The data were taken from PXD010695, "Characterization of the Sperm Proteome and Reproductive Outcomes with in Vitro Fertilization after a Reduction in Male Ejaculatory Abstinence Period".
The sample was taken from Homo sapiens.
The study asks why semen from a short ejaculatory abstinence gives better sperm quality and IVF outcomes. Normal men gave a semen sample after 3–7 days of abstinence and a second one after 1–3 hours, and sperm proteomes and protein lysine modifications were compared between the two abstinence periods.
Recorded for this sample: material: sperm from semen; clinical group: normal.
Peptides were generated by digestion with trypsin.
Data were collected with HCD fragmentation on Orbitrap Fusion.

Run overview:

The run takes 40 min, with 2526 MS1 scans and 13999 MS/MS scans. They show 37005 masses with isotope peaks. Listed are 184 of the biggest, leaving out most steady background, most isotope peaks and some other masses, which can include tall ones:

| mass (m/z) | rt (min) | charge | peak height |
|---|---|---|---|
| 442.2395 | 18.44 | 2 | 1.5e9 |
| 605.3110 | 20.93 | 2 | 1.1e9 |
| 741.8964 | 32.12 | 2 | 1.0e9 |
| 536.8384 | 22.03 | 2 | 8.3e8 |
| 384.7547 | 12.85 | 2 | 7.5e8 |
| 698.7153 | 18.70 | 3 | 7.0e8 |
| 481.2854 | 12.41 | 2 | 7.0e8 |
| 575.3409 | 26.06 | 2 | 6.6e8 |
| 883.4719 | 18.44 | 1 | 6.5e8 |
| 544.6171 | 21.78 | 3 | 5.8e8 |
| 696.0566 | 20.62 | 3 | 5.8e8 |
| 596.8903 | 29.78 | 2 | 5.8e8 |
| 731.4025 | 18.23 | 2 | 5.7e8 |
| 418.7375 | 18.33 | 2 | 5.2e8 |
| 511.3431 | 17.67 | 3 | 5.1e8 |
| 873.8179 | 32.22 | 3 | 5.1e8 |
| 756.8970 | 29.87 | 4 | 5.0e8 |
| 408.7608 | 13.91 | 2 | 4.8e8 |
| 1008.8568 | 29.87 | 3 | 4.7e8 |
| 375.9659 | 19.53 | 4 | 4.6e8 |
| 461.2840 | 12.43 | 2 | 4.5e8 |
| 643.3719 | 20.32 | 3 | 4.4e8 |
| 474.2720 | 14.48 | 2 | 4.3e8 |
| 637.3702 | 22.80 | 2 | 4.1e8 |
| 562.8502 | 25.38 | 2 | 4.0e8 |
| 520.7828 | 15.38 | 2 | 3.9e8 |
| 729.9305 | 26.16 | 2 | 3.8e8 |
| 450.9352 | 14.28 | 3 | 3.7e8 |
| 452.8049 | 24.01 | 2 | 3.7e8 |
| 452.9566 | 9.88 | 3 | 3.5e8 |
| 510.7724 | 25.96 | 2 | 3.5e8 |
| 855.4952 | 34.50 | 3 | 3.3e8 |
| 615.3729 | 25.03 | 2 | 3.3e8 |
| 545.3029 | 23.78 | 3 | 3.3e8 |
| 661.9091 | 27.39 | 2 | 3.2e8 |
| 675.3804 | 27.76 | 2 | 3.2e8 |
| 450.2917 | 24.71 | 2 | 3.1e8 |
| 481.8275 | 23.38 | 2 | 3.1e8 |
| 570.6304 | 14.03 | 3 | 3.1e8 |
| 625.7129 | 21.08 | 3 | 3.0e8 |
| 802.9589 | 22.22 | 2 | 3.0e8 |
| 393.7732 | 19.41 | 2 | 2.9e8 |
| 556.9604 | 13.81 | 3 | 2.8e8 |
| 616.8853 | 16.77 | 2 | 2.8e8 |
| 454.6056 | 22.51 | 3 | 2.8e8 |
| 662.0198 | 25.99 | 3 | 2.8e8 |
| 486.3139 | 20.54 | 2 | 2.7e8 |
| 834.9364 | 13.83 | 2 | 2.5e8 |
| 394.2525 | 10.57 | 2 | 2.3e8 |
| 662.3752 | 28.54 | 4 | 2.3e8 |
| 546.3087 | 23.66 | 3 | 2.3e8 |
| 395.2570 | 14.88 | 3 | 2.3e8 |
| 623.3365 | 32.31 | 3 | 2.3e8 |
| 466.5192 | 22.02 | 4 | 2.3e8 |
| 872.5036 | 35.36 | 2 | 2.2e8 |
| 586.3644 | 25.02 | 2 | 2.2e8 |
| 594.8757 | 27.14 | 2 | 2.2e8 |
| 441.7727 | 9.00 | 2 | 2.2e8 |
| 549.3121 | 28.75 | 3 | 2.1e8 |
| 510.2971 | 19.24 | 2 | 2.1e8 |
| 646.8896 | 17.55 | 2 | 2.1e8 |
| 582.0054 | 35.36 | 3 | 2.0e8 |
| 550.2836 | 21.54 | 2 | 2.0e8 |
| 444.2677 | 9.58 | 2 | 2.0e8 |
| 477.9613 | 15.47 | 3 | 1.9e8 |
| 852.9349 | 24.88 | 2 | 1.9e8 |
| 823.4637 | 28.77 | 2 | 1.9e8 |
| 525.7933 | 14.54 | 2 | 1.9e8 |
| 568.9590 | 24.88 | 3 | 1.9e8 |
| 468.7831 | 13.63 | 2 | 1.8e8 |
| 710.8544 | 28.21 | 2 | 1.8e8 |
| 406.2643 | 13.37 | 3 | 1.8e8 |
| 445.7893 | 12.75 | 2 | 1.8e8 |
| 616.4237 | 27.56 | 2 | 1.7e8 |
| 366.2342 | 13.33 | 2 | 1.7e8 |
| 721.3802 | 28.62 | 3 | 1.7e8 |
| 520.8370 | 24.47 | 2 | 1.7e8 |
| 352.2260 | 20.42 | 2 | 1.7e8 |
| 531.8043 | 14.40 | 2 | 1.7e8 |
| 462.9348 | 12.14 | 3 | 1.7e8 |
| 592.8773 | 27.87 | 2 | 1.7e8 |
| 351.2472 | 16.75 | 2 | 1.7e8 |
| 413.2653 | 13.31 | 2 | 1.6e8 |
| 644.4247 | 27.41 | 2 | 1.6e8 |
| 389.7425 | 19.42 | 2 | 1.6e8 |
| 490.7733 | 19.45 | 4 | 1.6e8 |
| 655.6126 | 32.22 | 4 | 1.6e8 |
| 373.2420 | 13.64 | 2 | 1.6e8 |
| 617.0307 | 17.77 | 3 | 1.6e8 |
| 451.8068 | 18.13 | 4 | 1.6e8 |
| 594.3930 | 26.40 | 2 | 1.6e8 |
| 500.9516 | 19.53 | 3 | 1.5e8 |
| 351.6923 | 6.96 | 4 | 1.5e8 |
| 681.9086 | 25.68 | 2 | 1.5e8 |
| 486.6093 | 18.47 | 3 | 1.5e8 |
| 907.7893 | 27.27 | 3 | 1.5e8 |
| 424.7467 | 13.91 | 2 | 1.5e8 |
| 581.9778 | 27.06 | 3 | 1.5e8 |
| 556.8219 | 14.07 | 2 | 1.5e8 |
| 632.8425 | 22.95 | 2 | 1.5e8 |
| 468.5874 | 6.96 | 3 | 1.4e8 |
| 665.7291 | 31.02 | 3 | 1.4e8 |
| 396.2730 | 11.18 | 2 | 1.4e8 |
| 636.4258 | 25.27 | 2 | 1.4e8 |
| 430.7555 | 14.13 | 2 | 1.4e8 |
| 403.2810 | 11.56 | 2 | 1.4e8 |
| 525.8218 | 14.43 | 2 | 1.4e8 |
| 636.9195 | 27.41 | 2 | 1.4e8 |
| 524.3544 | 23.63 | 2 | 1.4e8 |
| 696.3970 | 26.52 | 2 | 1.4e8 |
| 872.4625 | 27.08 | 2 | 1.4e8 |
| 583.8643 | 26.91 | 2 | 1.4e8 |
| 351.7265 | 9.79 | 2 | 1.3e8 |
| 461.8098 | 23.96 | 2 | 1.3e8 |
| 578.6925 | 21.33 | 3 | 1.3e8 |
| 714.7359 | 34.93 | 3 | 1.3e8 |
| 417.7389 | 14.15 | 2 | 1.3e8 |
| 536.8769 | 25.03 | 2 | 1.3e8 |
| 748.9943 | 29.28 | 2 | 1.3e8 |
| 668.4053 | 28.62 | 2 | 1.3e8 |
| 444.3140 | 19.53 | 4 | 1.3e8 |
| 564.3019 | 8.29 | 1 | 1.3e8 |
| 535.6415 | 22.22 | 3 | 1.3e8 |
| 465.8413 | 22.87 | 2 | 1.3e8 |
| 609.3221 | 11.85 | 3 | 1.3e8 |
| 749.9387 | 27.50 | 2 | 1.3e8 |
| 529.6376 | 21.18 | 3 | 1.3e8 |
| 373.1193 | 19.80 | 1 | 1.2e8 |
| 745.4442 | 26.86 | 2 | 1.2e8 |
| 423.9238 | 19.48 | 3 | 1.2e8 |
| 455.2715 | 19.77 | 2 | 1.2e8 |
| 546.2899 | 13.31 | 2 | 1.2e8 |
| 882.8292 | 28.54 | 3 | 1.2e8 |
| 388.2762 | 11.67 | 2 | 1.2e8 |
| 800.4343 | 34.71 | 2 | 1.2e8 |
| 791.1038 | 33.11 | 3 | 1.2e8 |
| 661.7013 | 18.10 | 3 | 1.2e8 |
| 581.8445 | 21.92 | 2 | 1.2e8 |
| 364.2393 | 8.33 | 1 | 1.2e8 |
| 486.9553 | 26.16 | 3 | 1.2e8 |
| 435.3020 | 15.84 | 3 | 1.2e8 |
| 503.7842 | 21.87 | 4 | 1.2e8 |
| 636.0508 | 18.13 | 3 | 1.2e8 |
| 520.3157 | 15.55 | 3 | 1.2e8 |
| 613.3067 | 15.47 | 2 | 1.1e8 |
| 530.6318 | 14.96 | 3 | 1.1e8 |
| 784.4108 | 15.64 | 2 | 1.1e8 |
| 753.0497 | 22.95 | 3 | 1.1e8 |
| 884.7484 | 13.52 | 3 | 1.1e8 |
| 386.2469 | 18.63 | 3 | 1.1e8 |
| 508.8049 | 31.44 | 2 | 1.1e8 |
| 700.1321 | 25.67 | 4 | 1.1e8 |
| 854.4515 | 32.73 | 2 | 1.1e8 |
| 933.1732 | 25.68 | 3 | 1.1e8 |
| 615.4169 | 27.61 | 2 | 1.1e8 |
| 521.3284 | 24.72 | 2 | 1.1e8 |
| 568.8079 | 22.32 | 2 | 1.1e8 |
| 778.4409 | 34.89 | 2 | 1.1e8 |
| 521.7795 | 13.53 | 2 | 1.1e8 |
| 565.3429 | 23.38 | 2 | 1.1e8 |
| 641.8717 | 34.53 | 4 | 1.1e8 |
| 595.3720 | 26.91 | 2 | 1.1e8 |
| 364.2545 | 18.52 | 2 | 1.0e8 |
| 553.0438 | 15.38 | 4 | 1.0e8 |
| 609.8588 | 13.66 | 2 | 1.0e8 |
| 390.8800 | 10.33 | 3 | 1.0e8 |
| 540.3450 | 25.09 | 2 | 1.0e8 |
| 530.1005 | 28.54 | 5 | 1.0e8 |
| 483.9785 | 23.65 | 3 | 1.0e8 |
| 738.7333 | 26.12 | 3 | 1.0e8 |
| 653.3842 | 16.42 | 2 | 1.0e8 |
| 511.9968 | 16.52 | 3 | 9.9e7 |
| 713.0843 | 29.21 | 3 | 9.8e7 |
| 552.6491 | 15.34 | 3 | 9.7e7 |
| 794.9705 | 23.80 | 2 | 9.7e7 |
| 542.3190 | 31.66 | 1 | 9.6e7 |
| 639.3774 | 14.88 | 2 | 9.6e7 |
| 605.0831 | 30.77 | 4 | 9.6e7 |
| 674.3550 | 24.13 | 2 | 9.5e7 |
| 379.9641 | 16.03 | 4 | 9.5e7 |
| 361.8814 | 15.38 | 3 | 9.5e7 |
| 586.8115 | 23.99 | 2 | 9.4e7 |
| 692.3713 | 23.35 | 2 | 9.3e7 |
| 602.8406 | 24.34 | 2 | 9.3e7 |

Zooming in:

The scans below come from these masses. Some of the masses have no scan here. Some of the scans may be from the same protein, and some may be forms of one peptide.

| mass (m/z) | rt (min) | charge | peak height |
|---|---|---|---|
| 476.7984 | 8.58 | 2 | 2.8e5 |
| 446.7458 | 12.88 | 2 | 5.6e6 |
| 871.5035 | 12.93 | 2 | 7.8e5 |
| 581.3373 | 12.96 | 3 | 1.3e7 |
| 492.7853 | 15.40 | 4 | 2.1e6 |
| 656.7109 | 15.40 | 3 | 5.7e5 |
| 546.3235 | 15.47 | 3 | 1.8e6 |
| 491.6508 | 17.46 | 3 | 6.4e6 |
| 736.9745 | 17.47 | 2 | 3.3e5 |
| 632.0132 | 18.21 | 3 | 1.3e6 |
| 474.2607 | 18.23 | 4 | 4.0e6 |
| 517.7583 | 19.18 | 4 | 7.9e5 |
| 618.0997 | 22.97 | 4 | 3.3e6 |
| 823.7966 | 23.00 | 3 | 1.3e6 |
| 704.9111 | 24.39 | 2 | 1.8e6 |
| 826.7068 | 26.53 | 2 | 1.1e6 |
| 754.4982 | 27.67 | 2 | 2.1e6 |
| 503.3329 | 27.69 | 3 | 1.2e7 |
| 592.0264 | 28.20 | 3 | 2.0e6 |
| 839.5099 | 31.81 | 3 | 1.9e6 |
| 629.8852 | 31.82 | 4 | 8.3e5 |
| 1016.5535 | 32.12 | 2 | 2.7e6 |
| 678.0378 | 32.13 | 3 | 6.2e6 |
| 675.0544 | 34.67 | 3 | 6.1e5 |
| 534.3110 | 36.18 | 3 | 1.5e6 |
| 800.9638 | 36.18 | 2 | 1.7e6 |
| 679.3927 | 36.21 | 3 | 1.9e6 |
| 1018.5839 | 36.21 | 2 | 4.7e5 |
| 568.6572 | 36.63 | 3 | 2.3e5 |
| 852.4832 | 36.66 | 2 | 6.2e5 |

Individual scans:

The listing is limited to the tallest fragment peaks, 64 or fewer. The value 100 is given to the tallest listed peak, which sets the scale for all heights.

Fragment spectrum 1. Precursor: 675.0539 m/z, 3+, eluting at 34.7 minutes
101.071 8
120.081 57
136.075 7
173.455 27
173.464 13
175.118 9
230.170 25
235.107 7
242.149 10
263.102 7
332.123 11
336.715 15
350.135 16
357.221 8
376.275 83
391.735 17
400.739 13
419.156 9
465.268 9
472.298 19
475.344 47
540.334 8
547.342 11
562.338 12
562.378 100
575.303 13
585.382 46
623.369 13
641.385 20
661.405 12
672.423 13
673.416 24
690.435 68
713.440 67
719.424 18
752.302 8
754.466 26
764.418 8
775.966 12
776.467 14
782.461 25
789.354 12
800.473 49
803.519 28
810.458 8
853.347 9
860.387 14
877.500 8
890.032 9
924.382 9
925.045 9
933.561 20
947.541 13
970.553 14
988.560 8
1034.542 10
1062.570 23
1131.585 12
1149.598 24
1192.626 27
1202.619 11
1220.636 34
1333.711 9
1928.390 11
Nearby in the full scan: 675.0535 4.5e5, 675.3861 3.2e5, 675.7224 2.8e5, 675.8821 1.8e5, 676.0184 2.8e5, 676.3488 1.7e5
Peptide matches:
#1 (tmt)-ELLQSFDSALQSVK(tmt) (prob. 0.99)
Interpreted peaks: 101.07 [imm(Q)] | 120.08 [imm(F)] | 230.17 [tag ion] | 235.11 [internal-SF] | 242.15 [internal-LQ] | 263.10 [internal-FD] | 332.12 [internal-SFD-H2O] | 336.72 [y4-H2O++] | 350.14 [internal-SFD] | 376.28 [y1] | 472.30 [b2] | 475.34 [y2] | 562.38 [y3] | 585.38 [b3] | 672.42 [y4-H2O] | 690.44 [y4] | 713.44 [b4] | 782.46 [b5-H2O] | 800.47 [b5] | 803.52 [y5] | 947.54 [b6] | 1062.57 [b7] | 1131.59 [b8-H2O] | 1149.60 [b8] | 1202.62 [b9-H2O] | 1220.64 [b9] | 1333.71 [b10]

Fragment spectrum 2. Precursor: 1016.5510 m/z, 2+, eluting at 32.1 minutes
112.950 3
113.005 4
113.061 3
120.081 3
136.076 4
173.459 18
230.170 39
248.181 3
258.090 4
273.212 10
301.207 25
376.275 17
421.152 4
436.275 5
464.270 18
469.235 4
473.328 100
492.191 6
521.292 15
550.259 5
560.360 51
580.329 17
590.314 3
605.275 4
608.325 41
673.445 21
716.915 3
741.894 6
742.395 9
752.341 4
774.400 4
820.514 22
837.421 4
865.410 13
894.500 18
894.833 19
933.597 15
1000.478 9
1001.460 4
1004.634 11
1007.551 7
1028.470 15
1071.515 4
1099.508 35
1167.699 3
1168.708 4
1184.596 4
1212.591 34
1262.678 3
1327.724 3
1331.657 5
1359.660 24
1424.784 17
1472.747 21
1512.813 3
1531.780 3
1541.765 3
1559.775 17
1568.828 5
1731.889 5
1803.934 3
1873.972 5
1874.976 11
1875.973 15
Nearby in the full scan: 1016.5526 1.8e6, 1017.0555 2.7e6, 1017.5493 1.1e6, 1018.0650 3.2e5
Peptide matches:
#1 (tmt)-AYGSPC(cam)YALFLSPK(tmt) (prob. 0.99)
Interpreted peaks: 120.08 [imm(F)] | 136.08 [imm(Y)] | 230.17 [tag ion] | 258.09 [internal-PC(cam)] | 273.21 [a1] | 301.21 [b1] | 376.28 [y1] | 421.15 [internal-PC(cam)Y] | 436.28 [a2] | 464.27 [b2] | 473.33 [y2] | 492.19 [internal-PC(cam)YA] | 521.29 [b3] | 560.36 [y3] | 580.33 [a4] | 590.31 [b4-H2O] | 605.28 [internal-PC(cam)YAL] | 608.33 [b4] | 673.45 [y4] | 752.34 [internal-PC(cam)YALF] | 820.51 [y5] | 865.41 [b6] | 933.60 [y6] | 1000.48 [a7] | 1004.63 [y7] | 1007.55 [parent-H2O++] | 1028.47 [b7] | 1071.52 [a8] | 1099.51 [b8] | 1167.70 [y8] | 1168.71 [y8 isotope] | 1184.60 [a9] | 1212.59 [b9] | 1327.72 [y9] | 1331.66 [a10] | 1359.66 [b10] | 1424.78 [y10] | 1472.75 [b11] | 1531.78 [a12] | 1541.77 [b12-H2O] | 1559.78 [b12] | 1568.83 [y12] | 1731.89 [y13]

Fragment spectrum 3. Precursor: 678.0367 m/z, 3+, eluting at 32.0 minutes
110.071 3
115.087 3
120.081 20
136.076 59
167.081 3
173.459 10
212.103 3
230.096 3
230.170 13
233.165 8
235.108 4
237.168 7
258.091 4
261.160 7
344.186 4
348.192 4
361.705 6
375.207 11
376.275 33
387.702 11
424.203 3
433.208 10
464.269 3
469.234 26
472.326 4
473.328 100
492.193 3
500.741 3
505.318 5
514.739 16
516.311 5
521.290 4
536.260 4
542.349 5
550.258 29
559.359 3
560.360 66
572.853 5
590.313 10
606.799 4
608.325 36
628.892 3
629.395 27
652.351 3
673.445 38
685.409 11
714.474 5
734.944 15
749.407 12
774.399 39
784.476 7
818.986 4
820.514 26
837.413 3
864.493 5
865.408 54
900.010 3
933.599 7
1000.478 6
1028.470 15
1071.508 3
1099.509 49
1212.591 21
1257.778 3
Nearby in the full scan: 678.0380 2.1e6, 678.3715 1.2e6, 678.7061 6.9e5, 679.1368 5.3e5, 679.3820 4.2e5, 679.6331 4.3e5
The same neutral mass as scan 2, in a different charge state and at about the same time. Recurring here: that scan's b8, b9, y1, y2, y3, y4, y5 and y6.
Peptide matches:
#1 (tmt)-AYGSPC(cam)YALFLSPK(tmt) (prob. 0.99)
Interpreted peaks: 120.08 [imm(F)] | 136.08 [imm(Y)] | 230.10 [internal-PC(cam)-CO] | 230.17 [tag ion] | 233.17 [internal-LF-CO] | 235.11 [internal-YA] | 237.17 [y2++] | 258.09 [internal-PC(cam)] | 261.16 [internal-LF] | 348.19 [internal-YAL] | 376.28 [y1] | 464.27 [b2] | 473.33 [y2] | 492.19 [internal-PC(cam)YA] | 521.29 [b3] | 542.35 [y3-H2O] | 560.36 [y3] | 590.31 [b4-H2O] | 608.33 [b4] | 673.45 [y4] | 820.51 [y5] | 837.41 [a6] | 865.41 [b6] | 933.60 [y6] | 1000.48 [a7] | 1028.47 [b7] | 1071.51 [a8] | 1099.51 [b8] | 1212.59 [b9]

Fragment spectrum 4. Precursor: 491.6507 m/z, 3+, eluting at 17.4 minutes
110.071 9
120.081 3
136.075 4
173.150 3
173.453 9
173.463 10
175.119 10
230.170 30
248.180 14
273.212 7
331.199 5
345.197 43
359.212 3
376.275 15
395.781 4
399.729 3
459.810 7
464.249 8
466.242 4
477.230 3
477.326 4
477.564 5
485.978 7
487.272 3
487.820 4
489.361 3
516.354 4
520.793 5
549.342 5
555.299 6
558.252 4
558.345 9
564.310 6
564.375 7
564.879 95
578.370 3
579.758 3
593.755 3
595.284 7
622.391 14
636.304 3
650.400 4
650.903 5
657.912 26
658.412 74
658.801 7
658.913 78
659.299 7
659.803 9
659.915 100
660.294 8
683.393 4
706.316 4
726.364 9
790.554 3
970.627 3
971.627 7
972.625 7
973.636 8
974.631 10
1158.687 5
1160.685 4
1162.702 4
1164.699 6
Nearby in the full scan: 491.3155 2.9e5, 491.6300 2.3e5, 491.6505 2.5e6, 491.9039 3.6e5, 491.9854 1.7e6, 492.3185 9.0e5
Peptide matches:
#1 (tmt)-DPLQGK(tmt)K(tmt) (prob. 0.98)
Interpreted peaks: 230.17 [tag ion] | 345.20 [b1] | 376.28 [y1] | 395.78 [y3++] | 459.81 [y4++] | 485.98 [parent-NH3+++] | 516.35 [y5++] | 549.34 [b6++] | 564.88 [y6++] | 683.39 [b4] | 790.55 [y3]

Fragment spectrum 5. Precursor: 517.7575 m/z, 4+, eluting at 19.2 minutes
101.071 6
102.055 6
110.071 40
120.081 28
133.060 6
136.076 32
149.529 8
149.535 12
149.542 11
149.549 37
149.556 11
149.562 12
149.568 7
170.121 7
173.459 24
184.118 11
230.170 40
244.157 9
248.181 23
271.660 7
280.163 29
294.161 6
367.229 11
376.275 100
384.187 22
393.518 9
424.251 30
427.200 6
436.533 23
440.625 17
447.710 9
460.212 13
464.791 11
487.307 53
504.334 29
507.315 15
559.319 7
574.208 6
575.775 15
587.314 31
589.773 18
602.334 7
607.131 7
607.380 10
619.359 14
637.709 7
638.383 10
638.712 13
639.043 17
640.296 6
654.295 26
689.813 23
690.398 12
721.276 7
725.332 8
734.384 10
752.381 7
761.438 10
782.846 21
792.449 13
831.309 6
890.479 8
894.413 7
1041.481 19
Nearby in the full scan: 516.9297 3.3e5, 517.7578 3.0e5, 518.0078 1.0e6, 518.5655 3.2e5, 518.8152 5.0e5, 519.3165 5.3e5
Peptide matches:
#1 (tmt)-HGYFC(cam)FHEAADQK(tmt) (prob. 0.99)
Interpreted peaks: 101.07 [imm(Q)] | 102.06 [imm(E)] | 110.07 [imm(H)] | 120.08 [imm(F)] | 136.08 [imm(Y)] | 184.12 [b1++] | 230.17 [tag ion] | 244.16 [y2-NH3++] | 294.16 [b3++] | 367.23 [b1] | 376.28 [y1] | 393.52 [b7+++] | 424.25 [b2] | 436.53 [b8+++] | 447.71 [b5++] | 460.21 [b9+++] | 487.31 [y2-NH3] | 504.33 [y2] | 559.32 [a3] | 574.21 [internal-C(cam)FHE] | 587.31 [b3] | 589.77 [b7++] | 602.33 [y3-NH3] | 619.36 [y3] | 654.30 [b8++] | 689.81 [b9++] | 690.40 [y4] | 725.33 [b10++] | 734.38 [b4] | 761.44 [y5] | 782.85 [b11++] | 890.48 [y6] | 894.41 [b5] | 1041.48 [b6]

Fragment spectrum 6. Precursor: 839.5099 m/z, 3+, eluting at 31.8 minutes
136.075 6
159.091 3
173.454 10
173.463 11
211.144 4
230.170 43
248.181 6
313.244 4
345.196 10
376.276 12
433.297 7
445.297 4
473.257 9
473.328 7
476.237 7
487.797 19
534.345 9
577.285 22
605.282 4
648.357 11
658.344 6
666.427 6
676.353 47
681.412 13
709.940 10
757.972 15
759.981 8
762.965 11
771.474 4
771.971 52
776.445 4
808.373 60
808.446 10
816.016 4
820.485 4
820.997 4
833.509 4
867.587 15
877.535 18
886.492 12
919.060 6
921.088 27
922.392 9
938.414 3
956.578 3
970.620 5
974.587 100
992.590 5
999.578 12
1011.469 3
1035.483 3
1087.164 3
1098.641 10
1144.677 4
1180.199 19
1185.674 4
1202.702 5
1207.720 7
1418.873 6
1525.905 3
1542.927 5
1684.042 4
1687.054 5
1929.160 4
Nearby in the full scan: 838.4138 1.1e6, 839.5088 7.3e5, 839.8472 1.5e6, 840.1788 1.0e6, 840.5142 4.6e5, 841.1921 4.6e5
Peptide matches:
#1 (tmt)-DMTVPILVSK(tmt)PPVFTGK(tmt) (prob. 0.99)
Interpreted peaks: 211.14 [internal-PI] | 230.17 [tag ion] | 345.20 [b1] | 376.28 [y1] | 433.30 [y2] | 445.30 [internal-SK(tmt)] | 476.24 [b2] | 487.80 [y7++] | 534.35 [y3] | 577.29 [b3] | 648.36 [a4] | 658.34 [b4-H2O] | 666.43 [y8++] | 676.35 [b4] | 681.41 [y4] | 709.94 [y9++] | 762.97 [b10-H2O++] | 771.97 [b10++] | 816.02 [y11++] | 833.51 [parent-H2O+++] | 867.59 [internal-PILVSK(tmt)] | 877.54 [y6] | 886.49 [b6] | 921.09 [y13++] | 956.58 [y7-H2O] | 970.62 [y14++] | 974.59 [y7] | 999.58 [b7] | 1098.64 [b8] | 1185.67 [b9] | 1418.87 [y9] | 1525.91 [b10-NH3] | 1542.93 [b10]

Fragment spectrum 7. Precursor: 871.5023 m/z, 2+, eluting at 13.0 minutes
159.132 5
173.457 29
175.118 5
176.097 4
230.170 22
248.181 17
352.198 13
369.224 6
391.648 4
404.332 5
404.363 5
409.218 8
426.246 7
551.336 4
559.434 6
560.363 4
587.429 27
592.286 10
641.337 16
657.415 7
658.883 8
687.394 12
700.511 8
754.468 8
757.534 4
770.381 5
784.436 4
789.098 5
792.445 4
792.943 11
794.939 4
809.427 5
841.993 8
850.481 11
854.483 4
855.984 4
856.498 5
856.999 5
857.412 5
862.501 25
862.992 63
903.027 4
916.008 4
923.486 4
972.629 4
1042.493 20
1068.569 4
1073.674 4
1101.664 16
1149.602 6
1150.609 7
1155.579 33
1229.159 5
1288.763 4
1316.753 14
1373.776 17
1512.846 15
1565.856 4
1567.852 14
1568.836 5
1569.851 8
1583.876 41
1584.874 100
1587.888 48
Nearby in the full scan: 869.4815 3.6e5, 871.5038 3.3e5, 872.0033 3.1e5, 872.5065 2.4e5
Peptide matches:
#1 (tmt)-K(tmt)LGQSESQGPPR (prob. 0.99)
Interpreted peaks: 175.12 [y1] | 230.17 [tag ion] | 352.20 [y3-NH3] | 369.22 [y3] | 409.22 [y4-NH3] | 426.25 [y4] | 551.34 [b6++] | 559.43 [a1] | 587.43 [b1] | 641.34 [y6] | 658.88 [b8++] | 687.39 [b9++] | 700.51 [b2] | 757.53 [b3] | 770.38 [y7] | 784.44 [b11++] | 857.41 [y8] | 862.50 [parent-H2O++] | 862.99 [parent-NH3++] | 972.63 [b5] | 1042.49 [y10] | 1073.67 [a6] | 1101.66 [b6] | 1155.58 [y11] | 1288.76 [a8] | 1316.75 [b8] | 1373.78 [b9]

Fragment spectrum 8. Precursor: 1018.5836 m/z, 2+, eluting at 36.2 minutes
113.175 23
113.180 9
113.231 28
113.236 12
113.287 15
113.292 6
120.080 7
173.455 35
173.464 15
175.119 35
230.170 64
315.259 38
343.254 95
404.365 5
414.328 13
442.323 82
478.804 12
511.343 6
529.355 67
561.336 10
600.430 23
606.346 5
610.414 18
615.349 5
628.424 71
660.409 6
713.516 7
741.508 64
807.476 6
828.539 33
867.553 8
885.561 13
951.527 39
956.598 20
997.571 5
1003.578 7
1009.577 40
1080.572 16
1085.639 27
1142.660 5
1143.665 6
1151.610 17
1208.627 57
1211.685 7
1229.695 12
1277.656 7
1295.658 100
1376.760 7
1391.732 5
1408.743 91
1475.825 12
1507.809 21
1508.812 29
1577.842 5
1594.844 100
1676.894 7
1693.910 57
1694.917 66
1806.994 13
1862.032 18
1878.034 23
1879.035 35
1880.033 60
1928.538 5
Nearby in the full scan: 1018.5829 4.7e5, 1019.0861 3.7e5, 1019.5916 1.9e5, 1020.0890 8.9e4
Peptide matches:
#1 (tmt)-LVSVLSGAEGSFVSSLVR (prob. 0.99)
Interpreted peaks: 120.08 [imm(F)] | 175.12 [y1] | 230.17 [tag ion] | 315.26 [a1] | 343.25 [b1] | 414.33 [a2] | 442.32 [b2] | 511.34 [b3-H2O] | 529.36 [b3] | 561.34 [y5] | 600.43 [a4] | 610.41 [b4-H2O] | 628.42 [b4] | 660.41 [y6] | 713.52 [a5] | 741.51 [b5] | 807.48 [y7] | 828.54 [b6] | 867.55 [b7-H2O] | 885.56 [b7] | 951.53 [y9] | 956.60 [b8] | 1009.58 [parent-H2O++] | 1080.57 [y10] | 1085.64 [b9] | 1142.66 [b10] | 1143.67 [b10 isotope] | 1151.61 [y11] | 1208.63 [y12] | 1211.69 [b11-H2O] | 1229.70 [b11] | 1277.66 [y13-H2O] | 1295.66 [y13] | 1376.76 [b12] | 1408.74 [y14] | 1475.83 [b13] | 1507.81 [y15] | 1508.81 [y15 isotope] | 1594.84 [y16] | 1676.89 [y17-NH3] | 1693.91 [y17] | 1694.92 [y17 isotope] | 1862.03 [b17]

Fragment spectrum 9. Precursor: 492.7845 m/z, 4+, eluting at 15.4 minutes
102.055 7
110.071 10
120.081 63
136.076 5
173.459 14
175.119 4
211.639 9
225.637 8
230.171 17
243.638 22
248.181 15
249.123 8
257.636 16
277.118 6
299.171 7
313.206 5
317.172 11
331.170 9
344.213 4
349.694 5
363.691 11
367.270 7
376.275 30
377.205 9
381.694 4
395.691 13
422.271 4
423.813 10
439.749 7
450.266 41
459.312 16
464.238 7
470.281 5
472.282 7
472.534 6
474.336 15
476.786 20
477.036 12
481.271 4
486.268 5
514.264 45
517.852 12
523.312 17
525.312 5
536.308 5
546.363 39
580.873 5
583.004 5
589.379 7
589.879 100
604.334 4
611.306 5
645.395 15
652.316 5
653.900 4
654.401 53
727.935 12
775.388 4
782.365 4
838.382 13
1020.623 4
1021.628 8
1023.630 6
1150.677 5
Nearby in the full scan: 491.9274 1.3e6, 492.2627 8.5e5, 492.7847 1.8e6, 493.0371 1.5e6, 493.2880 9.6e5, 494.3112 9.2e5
Peptide matches:
#1 (tmt)-M(ox)HFESGSTLK(tmt)K(tmt) (prob. 0.99)
Interpreted peaks: 102.06 [imm(E)] | 110.07 [imm(H)] | 120.08 [imm(F)] | 230.17 [tag ion] | 249.12 [internal-FE-CO] | 257.64 [b2++] | 277.12 [internal-FE] | 331.17 [b3++] | 367.27 [y2++] | 376.28 [y1] | 377.21 [b1] | 395.69 [b4++] | 423.81 [y3++] | 450.27 [b2-CH4SO] | 474.34 [y4++] | 476.79 [parent-CH4SO++++] | 477.04 [parent-CH4SO++++ isotope] | 486.27 [a2] | 514.26 [b2] | 517.85 [y5++] | 546.36 [y6++] | 580.87 [y7-H2O++] | 589.88 [y7++] | 645.40 [y8-H2O++] | 654.40 [y8++] | 727.94 [y9++]

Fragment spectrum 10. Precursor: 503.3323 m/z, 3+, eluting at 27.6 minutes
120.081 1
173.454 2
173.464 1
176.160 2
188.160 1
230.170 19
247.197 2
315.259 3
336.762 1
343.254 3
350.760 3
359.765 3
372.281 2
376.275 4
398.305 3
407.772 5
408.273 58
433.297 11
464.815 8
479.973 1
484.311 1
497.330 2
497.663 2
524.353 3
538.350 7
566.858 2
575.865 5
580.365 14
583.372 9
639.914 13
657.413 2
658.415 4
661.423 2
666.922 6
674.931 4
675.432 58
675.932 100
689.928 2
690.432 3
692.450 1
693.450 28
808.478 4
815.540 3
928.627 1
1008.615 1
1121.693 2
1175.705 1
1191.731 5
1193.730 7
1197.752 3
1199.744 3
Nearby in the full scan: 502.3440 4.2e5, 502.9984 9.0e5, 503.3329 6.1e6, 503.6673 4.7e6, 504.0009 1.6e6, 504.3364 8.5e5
Peptide matches:
#1 (tmt)-LK(tmt)DLFGK(tmt) (prob. 0.99)
Interpreted peaks: 120.08 [imm(F)] | 230.17 [tag ion] | 315.26 [a1] | 343.25 [b1] | 350.76 [b2++] | 376.28 [y1] | 408.27 [b3++] | 433.30 [y2] | 464.82 [b4++] | 497.33 [parent-H2O+++] | 497.66 [parent-H2O+++ isotope] | 538.35 [b5++] | 566.86 [b6++] | 580.37 [y3] | 583.37 [y6++] | 693.45 [y4] | 808.48 [y5] | 815.54 [b3] | 928.63 [b4]

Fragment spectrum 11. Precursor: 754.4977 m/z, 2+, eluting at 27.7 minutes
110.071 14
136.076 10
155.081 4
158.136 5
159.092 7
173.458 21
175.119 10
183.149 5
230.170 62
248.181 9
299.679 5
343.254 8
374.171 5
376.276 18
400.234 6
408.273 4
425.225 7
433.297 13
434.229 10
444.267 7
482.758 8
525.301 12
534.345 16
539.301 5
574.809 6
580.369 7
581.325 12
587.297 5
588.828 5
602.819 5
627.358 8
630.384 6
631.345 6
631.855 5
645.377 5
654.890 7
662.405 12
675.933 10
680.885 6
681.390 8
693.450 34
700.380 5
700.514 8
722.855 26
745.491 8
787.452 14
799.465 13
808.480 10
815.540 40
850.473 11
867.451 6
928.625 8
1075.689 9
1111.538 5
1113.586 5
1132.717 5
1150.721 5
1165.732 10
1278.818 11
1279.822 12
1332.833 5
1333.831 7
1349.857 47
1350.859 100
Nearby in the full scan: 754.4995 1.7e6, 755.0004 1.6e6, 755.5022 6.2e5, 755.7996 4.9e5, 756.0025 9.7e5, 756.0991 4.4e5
The same neutral mass as scan 10, at another charge and at about the same time. Shared peaks include scan 10's b1, b3, b4, y1, y2, y3, y4 and y5.
Peptide matches:
#1 (tmt)-LK(tmt)DLFGK(tmt) (prob. 0.99)
Interpreted peaks: 230.17 [tag ion] | 343.25 [b1] | 376.28 [y1] | 433.30 [y2] | 580.37 [y3] | 693.45 [y4] | 700.51 [b2] | 745.49 [parent-H2O++] | 808.48 [y5] | 815.54 [b3] | 928.63 [b4] | 1075.69 [b5] | 1132.72 [b6] | 1165.73 [y6]

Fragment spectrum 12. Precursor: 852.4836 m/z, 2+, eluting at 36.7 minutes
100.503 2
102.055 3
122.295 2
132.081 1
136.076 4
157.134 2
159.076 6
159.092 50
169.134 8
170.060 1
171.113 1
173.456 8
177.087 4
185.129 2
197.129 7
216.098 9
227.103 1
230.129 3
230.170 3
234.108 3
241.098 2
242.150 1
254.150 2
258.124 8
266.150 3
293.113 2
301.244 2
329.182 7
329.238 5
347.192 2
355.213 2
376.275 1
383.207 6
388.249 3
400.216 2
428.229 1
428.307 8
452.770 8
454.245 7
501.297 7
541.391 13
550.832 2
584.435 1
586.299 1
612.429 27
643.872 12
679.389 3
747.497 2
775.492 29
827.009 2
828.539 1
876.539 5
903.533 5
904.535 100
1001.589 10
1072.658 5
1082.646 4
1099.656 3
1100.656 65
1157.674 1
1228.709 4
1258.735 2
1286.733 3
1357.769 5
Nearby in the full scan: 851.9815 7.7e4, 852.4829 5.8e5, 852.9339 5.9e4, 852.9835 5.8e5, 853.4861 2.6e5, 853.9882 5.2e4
Peptide matches:
#1 (tmt)-VVLAYEPVWAIGTG (prob. 0.99)
Interpreted peaks: 102.06 [imm(E)] | 136.08 [imm(Y)] | 157.13 [internal-LA-CO] | 159.08 [y2-H2O] | 159.09 [imm(W)] | 169.13 [internal-PV-CO] | 171.11 [internal-IG] | 177.09 [y2] | 185.13 [internal-LA] | 197.13 [internal-PV] | 216.10 [y3-H2O] | 227.10 [internal-EP] | 230.13 [internal-WA-CO] | 230.17 [tag ion] | 234.11 [y3] | 242.15 [internal-AIG] | 258.12 [internal-WA] | 293.11 [internal-YE] | 301.24 [a1] | 329.18 [y4-H2O] | 329.24 [b1] | 347.19 [y4] | 383.21 [internal-PVW] | 400.22 [y5-H2O] | 428.23 [internal-WAIG] | 428.31 [b2] | 454.25 [internal-PVWA] | 541.39 [b3] | 584.44 [a4] | 586.30 [y6-H2O] | 612.43 [b4] | 747.50 [a5] | 775.49 [b5] | 876.54 [a6] | 904.54 [b6] | 1001.59 [b7] | 1072.66 [a8] | 1082.65 [b8-H2O] | 1100.66 [b8] | 1258.74 [a9] | 1286.73 [b9] | 1357.77 [b10]

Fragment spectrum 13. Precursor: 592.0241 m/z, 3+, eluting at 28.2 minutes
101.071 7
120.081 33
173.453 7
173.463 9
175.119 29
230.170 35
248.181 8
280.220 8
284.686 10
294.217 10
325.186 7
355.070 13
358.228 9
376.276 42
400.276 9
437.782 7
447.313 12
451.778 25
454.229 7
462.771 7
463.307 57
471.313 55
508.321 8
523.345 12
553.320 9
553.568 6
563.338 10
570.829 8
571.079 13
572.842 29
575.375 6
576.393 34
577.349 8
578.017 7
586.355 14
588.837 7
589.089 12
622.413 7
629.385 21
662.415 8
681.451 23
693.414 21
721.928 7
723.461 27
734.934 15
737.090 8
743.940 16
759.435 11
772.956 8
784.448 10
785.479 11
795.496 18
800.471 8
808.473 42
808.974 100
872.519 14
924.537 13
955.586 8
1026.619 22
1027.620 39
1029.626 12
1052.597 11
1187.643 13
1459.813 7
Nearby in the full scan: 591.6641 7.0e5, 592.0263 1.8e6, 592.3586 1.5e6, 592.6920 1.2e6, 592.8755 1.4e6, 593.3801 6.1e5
Peptide matches:
#1 (tmt)-K(tmt)WEIELQTLR (prob. 0.99)
Interpreted peaks: 101.07 [imm(Q)] | 175.12 [y1] | 230.17 [tag ion] | 294.22 [b1++] | 451.78 [b3++] | 508.32 [b4++] | 572.84 [b5++] | 586.36 [parent-NH3+++] | 629.39 [b6++] | 693.41 [b7++] | 734.93 [b8-H2O++] | 743.94 [b8++] | 759.44 [y6] | 872.52 [y7] | 1187.64 [y9]

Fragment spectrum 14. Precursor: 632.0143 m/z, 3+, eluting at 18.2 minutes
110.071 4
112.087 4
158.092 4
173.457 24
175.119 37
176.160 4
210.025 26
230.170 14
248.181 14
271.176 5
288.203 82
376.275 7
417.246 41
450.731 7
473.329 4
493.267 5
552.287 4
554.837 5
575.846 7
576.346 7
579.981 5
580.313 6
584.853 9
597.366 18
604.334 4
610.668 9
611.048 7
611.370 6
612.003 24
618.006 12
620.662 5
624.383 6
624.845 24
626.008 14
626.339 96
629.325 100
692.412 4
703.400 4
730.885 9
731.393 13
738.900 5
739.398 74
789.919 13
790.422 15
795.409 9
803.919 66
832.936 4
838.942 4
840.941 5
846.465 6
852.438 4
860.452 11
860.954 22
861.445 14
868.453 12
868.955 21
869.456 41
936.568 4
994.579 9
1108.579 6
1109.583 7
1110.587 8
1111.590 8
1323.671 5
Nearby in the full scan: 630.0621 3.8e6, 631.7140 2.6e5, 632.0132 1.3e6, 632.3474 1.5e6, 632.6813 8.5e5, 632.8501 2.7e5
Peptide matches:
#1 (tmt)-K(tmt)FMERDPDELR (prob. 0.99)
Interpreted peaks: 112.09 [imm(R-NH3)] | 158.09 [y1-NH3] | 175.12 [y1] | 230.17 [tag ion] | 271.18 [y2-NH3] | 288.20 [y2] | 417.25 [y3] | 450.73 [y7++] | 575.85 [b5++] | 576.35 [b5++ isotope] | 624.85 [b6-NH3++] | 626.01 [parent-H2O+++] | 626.34 [parent-NH3+++] | 629.33 [y5] | 730.89 [b8-NH3++] | 731.39 [b8-NH3++ isotope] | 739.40 [b8++] | 795.41 [b9-NH3++] | 803.92 [b9++] | 994.58 [b4]

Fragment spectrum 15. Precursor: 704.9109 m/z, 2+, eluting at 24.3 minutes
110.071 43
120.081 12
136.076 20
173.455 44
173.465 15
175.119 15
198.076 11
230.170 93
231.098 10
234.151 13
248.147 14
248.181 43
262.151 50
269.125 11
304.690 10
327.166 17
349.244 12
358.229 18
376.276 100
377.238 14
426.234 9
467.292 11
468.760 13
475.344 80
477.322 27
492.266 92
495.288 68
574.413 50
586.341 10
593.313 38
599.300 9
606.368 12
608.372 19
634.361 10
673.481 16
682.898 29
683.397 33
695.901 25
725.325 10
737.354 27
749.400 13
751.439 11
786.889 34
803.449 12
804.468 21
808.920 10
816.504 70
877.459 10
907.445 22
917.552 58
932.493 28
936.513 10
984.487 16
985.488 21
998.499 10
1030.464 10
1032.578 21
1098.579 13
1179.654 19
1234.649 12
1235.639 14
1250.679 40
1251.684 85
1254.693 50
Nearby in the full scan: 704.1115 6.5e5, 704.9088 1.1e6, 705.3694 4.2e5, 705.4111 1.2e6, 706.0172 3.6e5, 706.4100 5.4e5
Peptide matches:
#1 (tmt)-FDTPLETK(tmt) (prob. 0.99)
Interpreted peaks: 120.08 [imm(F)] | 230.17 [tag ion] | 349.24 [a1] | 376.28 [y1] | 377.24 [b1] | 477.32 [y2] | 492.27 [b2] | 593.31 [b3] | 606.37 [y3] | 695.90 [parent-H2O++] | 803.45 [b5] | 816.50 [y5] | 917.55 [y6] | 932.49 [b6] | 1032.58 [y7]

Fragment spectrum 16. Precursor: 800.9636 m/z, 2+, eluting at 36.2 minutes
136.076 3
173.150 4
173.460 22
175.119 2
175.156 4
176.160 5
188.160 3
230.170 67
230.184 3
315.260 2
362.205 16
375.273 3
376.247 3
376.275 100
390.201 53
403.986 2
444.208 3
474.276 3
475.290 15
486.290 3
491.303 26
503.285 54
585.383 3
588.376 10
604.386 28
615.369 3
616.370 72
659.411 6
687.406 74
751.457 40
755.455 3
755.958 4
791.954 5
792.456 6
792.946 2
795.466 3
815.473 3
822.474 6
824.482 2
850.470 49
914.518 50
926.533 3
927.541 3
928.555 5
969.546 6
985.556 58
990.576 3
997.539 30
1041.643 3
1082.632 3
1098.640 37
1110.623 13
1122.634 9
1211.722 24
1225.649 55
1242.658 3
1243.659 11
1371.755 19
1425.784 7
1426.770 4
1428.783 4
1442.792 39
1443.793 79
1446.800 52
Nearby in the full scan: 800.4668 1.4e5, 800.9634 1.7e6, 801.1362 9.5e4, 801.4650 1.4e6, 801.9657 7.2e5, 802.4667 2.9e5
Peptide matches:
#1 (tmt)-C(cam)LLAYFLDK(tmt) (prob. 0.99)
Interpreted peaks: 136.08 [imm(Y)] | 230.17 [tag ion] | 362.21 [a1] | 376.28 [y1] | 390.20 [b1] | 474.28 [y2-NH3] | 475.29 [a2] | 491.30 [y2] | 503.29 [b2] | 588.38 [a3] | 604.39 [y3] | 616.37 [b3] | 659.41 [a4] | 687.41 [b4] | 751.46 [y4] | 791.95 [parent-H2O++] | 792.46 [parent-NH3++] | 822.47 [a5] | 850.47 [b5] | 914.52 [y5] | 969.55 [a6] | 985.56 [y6] | 997.54 [b6] | 1082.63 [a7] | 1098.64 [y7] | 1110.62 [b7] | 1211.72 [y8] | 1225.65 [b8]

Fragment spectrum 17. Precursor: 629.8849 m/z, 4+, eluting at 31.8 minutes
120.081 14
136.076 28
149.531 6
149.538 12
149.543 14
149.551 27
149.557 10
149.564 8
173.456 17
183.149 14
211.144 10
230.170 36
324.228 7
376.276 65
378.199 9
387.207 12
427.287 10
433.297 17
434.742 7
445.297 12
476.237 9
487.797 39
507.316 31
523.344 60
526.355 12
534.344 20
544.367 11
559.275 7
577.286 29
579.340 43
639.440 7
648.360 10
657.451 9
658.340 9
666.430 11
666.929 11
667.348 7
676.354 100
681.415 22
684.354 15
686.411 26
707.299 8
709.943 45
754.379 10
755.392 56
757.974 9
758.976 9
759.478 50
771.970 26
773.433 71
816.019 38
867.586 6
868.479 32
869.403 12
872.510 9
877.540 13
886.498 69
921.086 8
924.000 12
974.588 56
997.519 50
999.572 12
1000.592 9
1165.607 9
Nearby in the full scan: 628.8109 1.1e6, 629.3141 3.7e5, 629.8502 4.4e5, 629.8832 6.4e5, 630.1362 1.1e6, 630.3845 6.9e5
Same neutral mass as scan 6, at another charge and at about the same time. Shared peaks include that scan's y4, y6, y7, y7++, y8++, y9++, y11++ and y13++.
Peptide matches:
#1 (tmt)-DMTVPILVSK(tmt)PPVFTGK(tmt) (prob. 0.99)
Interpreted peaks: 120.08 [imm(F)] | 183.15 [internal-PI-CO] | 211.14 [internal-PI] | 230.17 [tag ion] | 324.23 [internal-PIL] | 376.28 [y1] | 427.29 [internal-SK(tmt)-H2O] | 433.30 [y2] | 445.30 [internal-SK(tmt)] | 476.24 [b2] | 487.80 [y7++] | 526.36 [internal-VSK(tmt)-H2O] | 534.34 [y3] | 544.37 [internal-VSK(tmt)] | 559.28 [b3-H2O] | 577.29 [b3] | 648.36 [a4] | 657.45 [internal-LVSK(tmt)] | 658.34 [b4-H2O] | 666.43 [y8++] | 666.93 [y8++ isotope] | 676.35 [b4] | 681.42 [y4] | 709.94 [y9++] | 755.39 [b5-H2O] | 759.48 [y10++] | 771.97 [b10++] | 816.02 [y11++] | 867.59 [internal-PILVSK(tmt)] | 868.48 [b6-H2O] | 877.54 [y6] | 886.50 [b6] | 921.09 [y13++] | 974.59 [y7] | 999.57 [b7]

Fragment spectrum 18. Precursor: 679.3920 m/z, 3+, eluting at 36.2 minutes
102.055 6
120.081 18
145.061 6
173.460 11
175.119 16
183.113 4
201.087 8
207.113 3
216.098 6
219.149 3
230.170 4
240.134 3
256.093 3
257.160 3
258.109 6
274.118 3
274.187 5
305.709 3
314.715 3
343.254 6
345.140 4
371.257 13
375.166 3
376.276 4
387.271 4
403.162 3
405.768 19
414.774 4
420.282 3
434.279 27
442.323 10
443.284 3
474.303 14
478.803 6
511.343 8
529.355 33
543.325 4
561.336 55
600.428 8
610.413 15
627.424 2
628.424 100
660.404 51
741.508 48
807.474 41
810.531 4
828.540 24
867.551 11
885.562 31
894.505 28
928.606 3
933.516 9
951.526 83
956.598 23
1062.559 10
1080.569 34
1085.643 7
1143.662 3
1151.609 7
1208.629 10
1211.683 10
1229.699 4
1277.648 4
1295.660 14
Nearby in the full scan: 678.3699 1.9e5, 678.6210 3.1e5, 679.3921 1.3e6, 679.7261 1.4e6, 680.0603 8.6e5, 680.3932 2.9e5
The same neutral mass as scan 8, in a different charge state and at about the same time. Shared peaks include that scan's y5, y6, y7, y9, y10, y11, y12 and y13.
Peptide matches:
#1 (tmt)-LVSVLSGAEGSFVSSLVR (prob. 0.99)
Interpreted peaks: 102.06 [imm(E)] | 120.08 [imm(F)] | 145.06 [internal-SG] | 175.12 [y1] | 201.09 [internal-AE] | 216.10 [internal-SGA] | 230.17 [tag ion] | 257.16 [y2-NH3] | 258.11 [internal-GAE] | 274.19 [y2] | 343.25 [b1] | 345.14 [internal-SGAE] | 387.27 [y3] | 442.32 [b2] | 474.30 [y4] | 511.34 [b3-H2O] | 529.36 [b3] | 543.33 [y5-H2O] | 561.34 [y5] | 600.43 [a4] | 610.41 [b4-H2O] | 628.42 [b4] | 660.40 [y6] | 741.51 [b5] | 807.47 [y7] | 810.53 [b6-H2O] | 828.54 [b6] | 867.55 [b7-H2O] | 885.56 [b7] | 894.51 [y8] | 928.61 [a8] | 933.52 [y9-H2O] | 951.53 [y9] | 956.60 [b8] | 1062.56 [y10-H2O] | 1080.57 [y10] | 1085.64 [b9] | 1151.61 [y11] | 1208.63 [y12] | 1211.68 [b11-H2O] | 1229.70 [b11] | 1277.65 [y13-H2O] | 1295.66 [y13]

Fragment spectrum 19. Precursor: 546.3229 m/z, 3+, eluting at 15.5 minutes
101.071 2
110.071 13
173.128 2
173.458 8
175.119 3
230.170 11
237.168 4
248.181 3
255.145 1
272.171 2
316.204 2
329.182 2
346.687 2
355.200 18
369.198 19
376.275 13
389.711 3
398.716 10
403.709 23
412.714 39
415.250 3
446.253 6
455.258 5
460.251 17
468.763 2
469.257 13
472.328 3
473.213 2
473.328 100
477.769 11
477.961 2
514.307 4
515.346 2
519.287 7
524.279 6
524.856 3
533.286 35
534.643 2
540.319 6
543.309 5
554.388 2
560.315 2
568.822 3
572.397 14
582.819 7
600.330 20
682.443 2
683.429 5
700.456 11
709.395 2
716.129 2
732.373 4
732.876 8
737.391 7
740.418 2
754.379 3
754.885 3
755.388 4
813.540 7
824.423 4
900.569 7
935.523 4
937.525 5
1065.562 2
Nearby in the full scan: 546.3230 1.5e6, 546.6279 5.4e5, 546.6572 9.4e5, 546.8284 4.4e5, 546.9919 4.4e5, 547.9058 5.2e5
Peptide matches:
#1 (tmt)-ANQGHSLQVPK(tmt) (prob. 0.99)
Interpreted peaks: 101.07 [imm(Q)] | 110.07 [imm(H)] | 230.17 [tag ion] | 237.17 [y2++] | 329.18 [internal-SLQ] | 369.20 [b5++] | 376.28 [y1] | 403.71 [b6-H2O++] | 412.71 [b6++] | 415.25 [b2] | 446.25 [y10+++] | 460.25 [b7-H2O++] | 469.26 [b7++] | 473.33 [y2] | 524.28 [b8-H2O++] | 533.29 [b8++] | 540.32 [parent-H2O+++] | 543.31 [b3] | 554.39 [y3-H2O] | 572.40 [y3] | 582.82 [b9++] | 600.33 [b4] | 682.44 [y4-H2O] | 683.43 [y4-NH3] | 700.46 [y4] | 709.40 [a5] | 737.39 [b5] | 813.54 [y5] | 824.42 [b6] | 900.57 [y6] | 1065.56 [b8]

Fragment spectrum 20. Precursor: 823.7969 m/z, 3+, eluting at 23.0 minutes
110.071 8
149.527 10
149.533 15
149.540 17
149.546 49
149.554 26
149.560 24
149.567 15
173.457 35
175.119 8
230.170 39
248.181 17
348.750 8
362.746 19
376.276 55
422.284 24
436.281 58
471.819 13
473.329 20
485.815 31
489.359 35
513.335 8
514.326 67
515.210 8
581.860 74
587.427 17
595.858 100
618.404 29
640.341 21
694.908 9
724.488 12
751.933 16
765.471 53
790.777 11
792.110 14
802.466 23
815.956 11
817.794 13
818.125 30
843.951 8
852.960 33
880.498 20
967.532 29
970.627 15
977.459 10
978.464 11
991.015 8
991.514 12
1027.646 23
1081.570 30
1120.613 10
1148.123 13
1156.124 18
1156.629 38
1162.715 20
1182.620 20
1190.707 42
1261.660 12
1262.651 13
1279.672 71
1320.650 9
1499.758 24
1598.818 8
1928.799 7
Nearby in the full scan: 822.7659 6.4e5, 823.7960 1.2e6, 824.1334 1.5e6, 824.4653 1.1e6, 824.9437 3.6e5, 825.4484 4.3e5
Peptide matches:
#1 (tmt)-K(tmt)HFVGYPTNSDFELK(tmt) (prob. 0.99)
Interpreted peaks: 110.07 [imm(H)] | 230.17 [tag ion] | 362.75 [b2++] | 376.28 [y1] | 436.28 [b3++] | 485.82 [b4++] | 489.36 [y2] | 514.33 [b5++] | 515.21 [internal-PTNSD] | 587.43 [b1] | 595.86 [b6++] | 618.40 [y3] | 640.34 [y9++] | 694.91 [b8++] | 724.49 [b2] | 751.93 [b9++] | 765.47 [y4] | 817.79 [parent-H2O+++] | 818.13 [parent-NH3+++] | 843.95 [b11-H2O++] | 852.96 [b11++] | 880.50 [y5] | 967.53 [y6] | 970.63 [b4] | 991.02 [b13++] | 991.51 [b13++ isotope] | 1027.65 [b5] | 1081.57 [y7] | 1162.72 [a6] | 1182.62 [y8] | 1190.71 [b6] | 1261.66 [y9-H2O] | 1262.65 [y9-NH3] | 1279.67 [y9] | 1499.76 [y11] | 1598.82 [y12]

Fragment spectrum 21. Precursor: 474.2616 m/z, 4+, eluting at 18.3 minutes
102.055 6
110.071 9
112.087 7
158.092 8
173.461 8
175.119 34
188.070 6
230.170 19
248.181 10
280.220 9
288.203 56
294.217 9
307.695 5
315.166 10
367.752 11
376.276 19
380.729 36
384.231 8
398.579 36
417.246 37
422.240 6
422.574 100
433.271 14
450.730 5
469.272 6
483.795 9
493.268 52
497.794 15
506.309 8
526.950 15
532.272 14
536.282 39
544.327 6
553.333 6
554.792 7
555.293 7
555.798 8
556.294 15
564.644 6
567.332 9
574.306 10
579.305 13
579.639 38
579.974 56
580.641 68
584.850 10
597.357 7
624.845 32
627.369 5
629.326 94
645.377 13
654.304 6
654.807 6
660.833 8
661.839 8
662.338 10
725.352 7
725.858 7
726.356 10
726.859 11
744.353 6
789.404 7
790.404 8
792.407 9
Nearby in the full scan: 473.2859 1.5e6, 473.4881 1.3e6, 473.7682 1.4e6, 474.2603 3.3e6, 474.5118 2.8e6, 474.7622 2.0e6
The same neutral mass as scan 14, at another charge and at about the same time. The peaks in common include that scan's y1, y2, y3, y5 and y7++.
Peptide matches:
#1 (tmt)-K(tmt)FMERDPDELR (prob. 0.99)
Interpreted peaks: 102.06 [imm(E)] | 112.09 [imm(R-NH3)] | 158.09 [y1-NH3] | 175.12 [y1] | 230.17 [tag ion] | 288.20 [y2] | 294.22 [b1++] | 315.17 [y5++] | 367.75 [b2++] | 384.23 [b5+++] | 417.25 [y3] | 422.57 [b6+++] | 433.27 [b3++] | 450.73 [y7++] | 493.27 [b8+++] | 497.79 [b4++] | 532.27 [y4] | 536.28 [b9+++] | 567.33 [b5-NH3++] | 624.85 [b6-NH3++] | 629.33 [y5] | 654.30 [y10++] | 654.81 [y10++ isotope] | 744.35 [y6]

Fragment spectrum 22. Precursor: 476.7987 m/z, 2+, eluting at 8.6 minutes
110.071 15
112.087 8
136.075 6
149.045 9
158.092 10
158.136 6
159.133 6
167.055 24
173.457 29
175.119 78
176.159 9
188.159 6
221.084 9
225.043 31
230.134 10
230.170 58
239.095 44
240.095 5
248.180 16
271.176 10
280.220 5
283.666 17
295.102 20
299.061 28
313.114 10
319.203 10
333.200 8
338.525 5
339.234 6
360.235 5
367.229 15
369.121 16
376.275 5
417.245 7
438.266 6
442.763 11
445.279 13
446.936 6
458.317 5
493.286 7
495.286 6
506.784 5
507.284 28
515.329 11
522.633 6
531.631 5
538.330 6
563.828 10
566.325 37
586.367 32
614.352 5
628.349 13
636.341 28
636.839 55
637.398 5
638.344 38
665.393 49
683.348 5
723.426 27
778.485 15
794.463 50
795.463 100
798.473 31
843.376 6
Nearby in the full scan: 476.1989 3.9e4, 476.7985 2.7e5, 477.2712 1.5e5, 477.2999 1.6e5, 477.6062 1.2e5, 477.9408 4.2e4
Peptide matches:
#1 (tmt)-HAGAVIR (prob. 0.99)
Interpreted peaks: 110.07 [imm(H)] | 112.09 [imm(R-NH3)] | 158.09 [y1-NH3] | 175.12 [y1] | 230.17 [tag ion] | 271.18 [y2-NH3] | 283.67 [b4++] | 333.20 [b5++] | 339.23 [a1] | 367.23 [b1] | 438.27 [b2] | 495.29 [b3] | 515.33 [y5] | 538.33 [a4] | 566.33 [b4] | 586.37 [y6] | 637.40 [a5] | 665.39 [b5] | 778.49 [b6]

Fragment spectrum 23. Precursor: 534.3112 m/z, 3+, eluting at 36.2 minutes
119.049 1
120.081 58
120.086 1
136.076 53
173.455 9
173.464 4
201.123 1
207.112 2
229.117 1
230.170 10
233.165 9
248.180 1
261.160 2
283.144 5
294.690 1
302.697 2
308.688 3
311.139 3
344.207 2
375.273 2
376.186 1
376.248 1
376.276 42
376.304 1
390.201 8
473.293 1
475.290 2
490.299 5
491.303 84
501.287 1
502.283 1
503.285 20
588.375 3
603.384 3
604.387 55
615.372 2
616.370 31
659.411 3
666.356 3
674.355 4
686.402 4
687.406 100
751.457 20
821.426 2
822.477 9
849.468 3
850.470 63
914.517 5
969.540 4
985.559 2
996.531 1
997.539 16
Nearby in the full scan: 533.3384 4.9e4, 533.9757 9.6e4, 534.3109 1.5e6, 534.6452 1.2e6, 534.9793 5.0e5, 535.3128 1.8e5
The same neutral mass as scan 16, in a different charge state and at about the same time. Recurring here: scan 16's b5, b6, y1, y2, y3, y4, y5 and y6.
Peptide matches:
#1 (tmt)-C(cam)LLAYFLDK(tmt) (prob. 0.99)
Interpreted peaks: 120.08 [imm(F)] | 136.08 [imm(Y)] | 201.12 [internal-LD-CO] | 229.12 [internal-LD] | 230.17 [tag ion] | 233.17 [internal-FL-CO] | 261.16 [internal-FL] | 283.14 [internal-YF-CO] | 302.70 [y3++] | 311.14 [internal-YF] | 376.19 [internal-FLD] | 376.28 [y1] | 390.20 [b1] | 473.29 [y2-H2O] | 475.29 [a2] | 491.30 [y2] | 503.29 [b2] | 588.38 [a3] | 604.39 [y3] | 616.37 [b3] | 659.41 [a4] | 687.41 [b4] | 751.46 [y4] | 822.48 [a5] | 850.47 [b5] | 914.52 [y5] | 969.54 [a6] | 985.56 [y6] | 997.54 [b6]

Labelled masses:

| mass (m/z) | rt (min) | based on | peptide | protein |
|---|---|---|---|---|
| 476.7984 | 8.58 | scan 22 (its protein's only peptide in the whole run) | (tmt)-HAGAVIR | NBEAL2 (rests on one peptide) |
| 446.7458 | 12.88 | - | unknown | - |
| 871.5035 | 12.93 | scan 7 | (tmt)-K(tmt)LGQSESQGPPR | PSMD9 |
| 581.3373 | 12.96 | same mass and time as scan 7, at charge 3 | (tmt)-K(tmt)LGQSESQGPPR | PSMD9 |
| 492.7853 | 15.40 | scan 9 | (tmt)-M(ox)HFESGSTLK(tmt)K(tmt) | UCHL3 |
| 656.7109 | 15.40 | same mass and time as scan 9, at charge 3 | (tmt)-M(ox)HFESGSTLK(tmt)K(tmt) | UCHL3 |
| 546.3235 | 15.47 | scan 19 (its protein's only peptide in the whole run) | (tmt)-ANQGHSLQVPK(tmt) | TRPT1 (rests on one peptide) |
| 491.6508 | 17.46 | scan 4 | (tmt)-DPLQGK(tmt)K(tmt) | FHL1 |
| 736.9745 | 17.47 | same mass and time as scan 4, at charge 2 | (tmt)-DPLQGK(tmt)K(tmt) | FHL1 |
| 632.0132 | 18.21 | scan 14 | (tmt)-K(tmt)FMERDPDELR | UCHL3 |
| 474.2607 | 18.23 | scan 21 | (tmt)-K(tmt)FMERDPDELR | UCHL3 |
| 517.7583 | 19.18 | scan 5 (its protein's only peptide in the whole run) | (tmt)-HGYFC(cam)FHEAADQK(tmt) | NIBAN1 (rests on one peptide) |
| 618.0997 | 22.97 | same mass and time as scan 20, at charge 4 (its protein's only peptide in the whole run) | (tmt)-K(tmt)HFVGYPTNSDFELK(tmt) | PTGR1 (rests on one peptide) |
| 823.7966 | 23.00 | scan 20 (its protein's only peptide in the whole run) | (tmt)-K(tmt)HFVGYPTNSDFELK(tmt) | PTGR1 (rests on one peptide) |
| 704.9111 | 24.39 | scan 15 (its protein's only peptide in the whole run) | (tmt)-FDTPLETK(tmt) | MAN2B1 (rests on one peptide) |
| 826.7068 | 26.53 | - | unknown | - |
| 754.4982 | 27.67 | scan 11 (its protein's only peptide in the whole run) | (tmt)-LK(tmt)DLFGK(tmt) | PABPC1 (or a close relative) (rests on one peptide) |
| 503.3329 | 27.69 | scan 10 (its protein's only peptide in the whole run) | (tmt)-LK(tmt)DLFGK(tmt) | PABPC1 (or a close relative) (rests on one peptide) |
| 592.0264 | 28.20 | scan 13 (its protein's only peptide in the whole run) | (tmt)-K(tmt)WEIELQTLR | HOMER2 (rests on one peptide) |
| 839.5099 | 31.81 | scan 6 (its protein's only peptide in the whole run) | (tmt)-DMTVPILVSK(tmt)PPVFTGK(tmt) | DBT (rests on one peptide) |
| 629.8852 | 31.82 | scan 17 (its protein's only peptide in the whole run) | (tmt)-DMTVPILVSK(tmt)PPVFTGK(tmt) | DBT (rests on one peptide) |
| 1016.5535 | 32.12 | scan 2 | (tmt)-AYGSPC(cam)YALFLSPK(tmt) | REG3G |
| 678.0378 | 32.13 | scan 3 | (tmt)-AYGSPC(cam)YALFLSPK(tmt) | REG3G |
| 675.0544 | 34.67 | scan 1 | (tmt)-ELLQSFDSALQSVK(tmt) | RANBP2 |
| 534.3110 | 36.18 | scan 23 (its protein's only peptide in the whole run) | (tmt)-C(cam)LLAYFLDK(tmt) | PFKFB2 (or a close relative) (rests on one peptide) |
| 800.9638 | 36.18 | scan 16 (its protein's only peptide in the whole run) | (tmt)-C(cam)LLAYFLDK(tmt) | PFKFB2 (or a close relative) (rests on one peptide) |
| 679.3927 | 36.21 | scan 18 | (tmt)-LVSVLSGAEGSFVSSLVR | REG3G |
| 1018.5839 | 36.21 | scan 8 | (tmt)-LVSVLSGAEGSFVSSLVR | REG3G |
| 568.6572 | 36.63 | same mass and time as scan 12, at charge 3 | (tmt)-VVLAYEPVWAIGTG | TPI1 |
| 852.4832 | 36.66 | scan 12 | (tmt)-VVLAYEPVWAIGTG | TPI1 |

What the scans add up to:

- Scans 2, 3, 8 and 18: 2 peptides of Regenerating islet-derived protein 3-gamma (REG3G, Q6UW15). These scans cover residues 46-59 and 76-93 of its 175 residues.
- Scans 9, 14 and 21: 2 peptides of Ubiquitin carboxyl-terminal hydrolase isozyme L3 (UCHL3, P15374). These scans cover residues 111-121 and 211-221 of its 230 residues.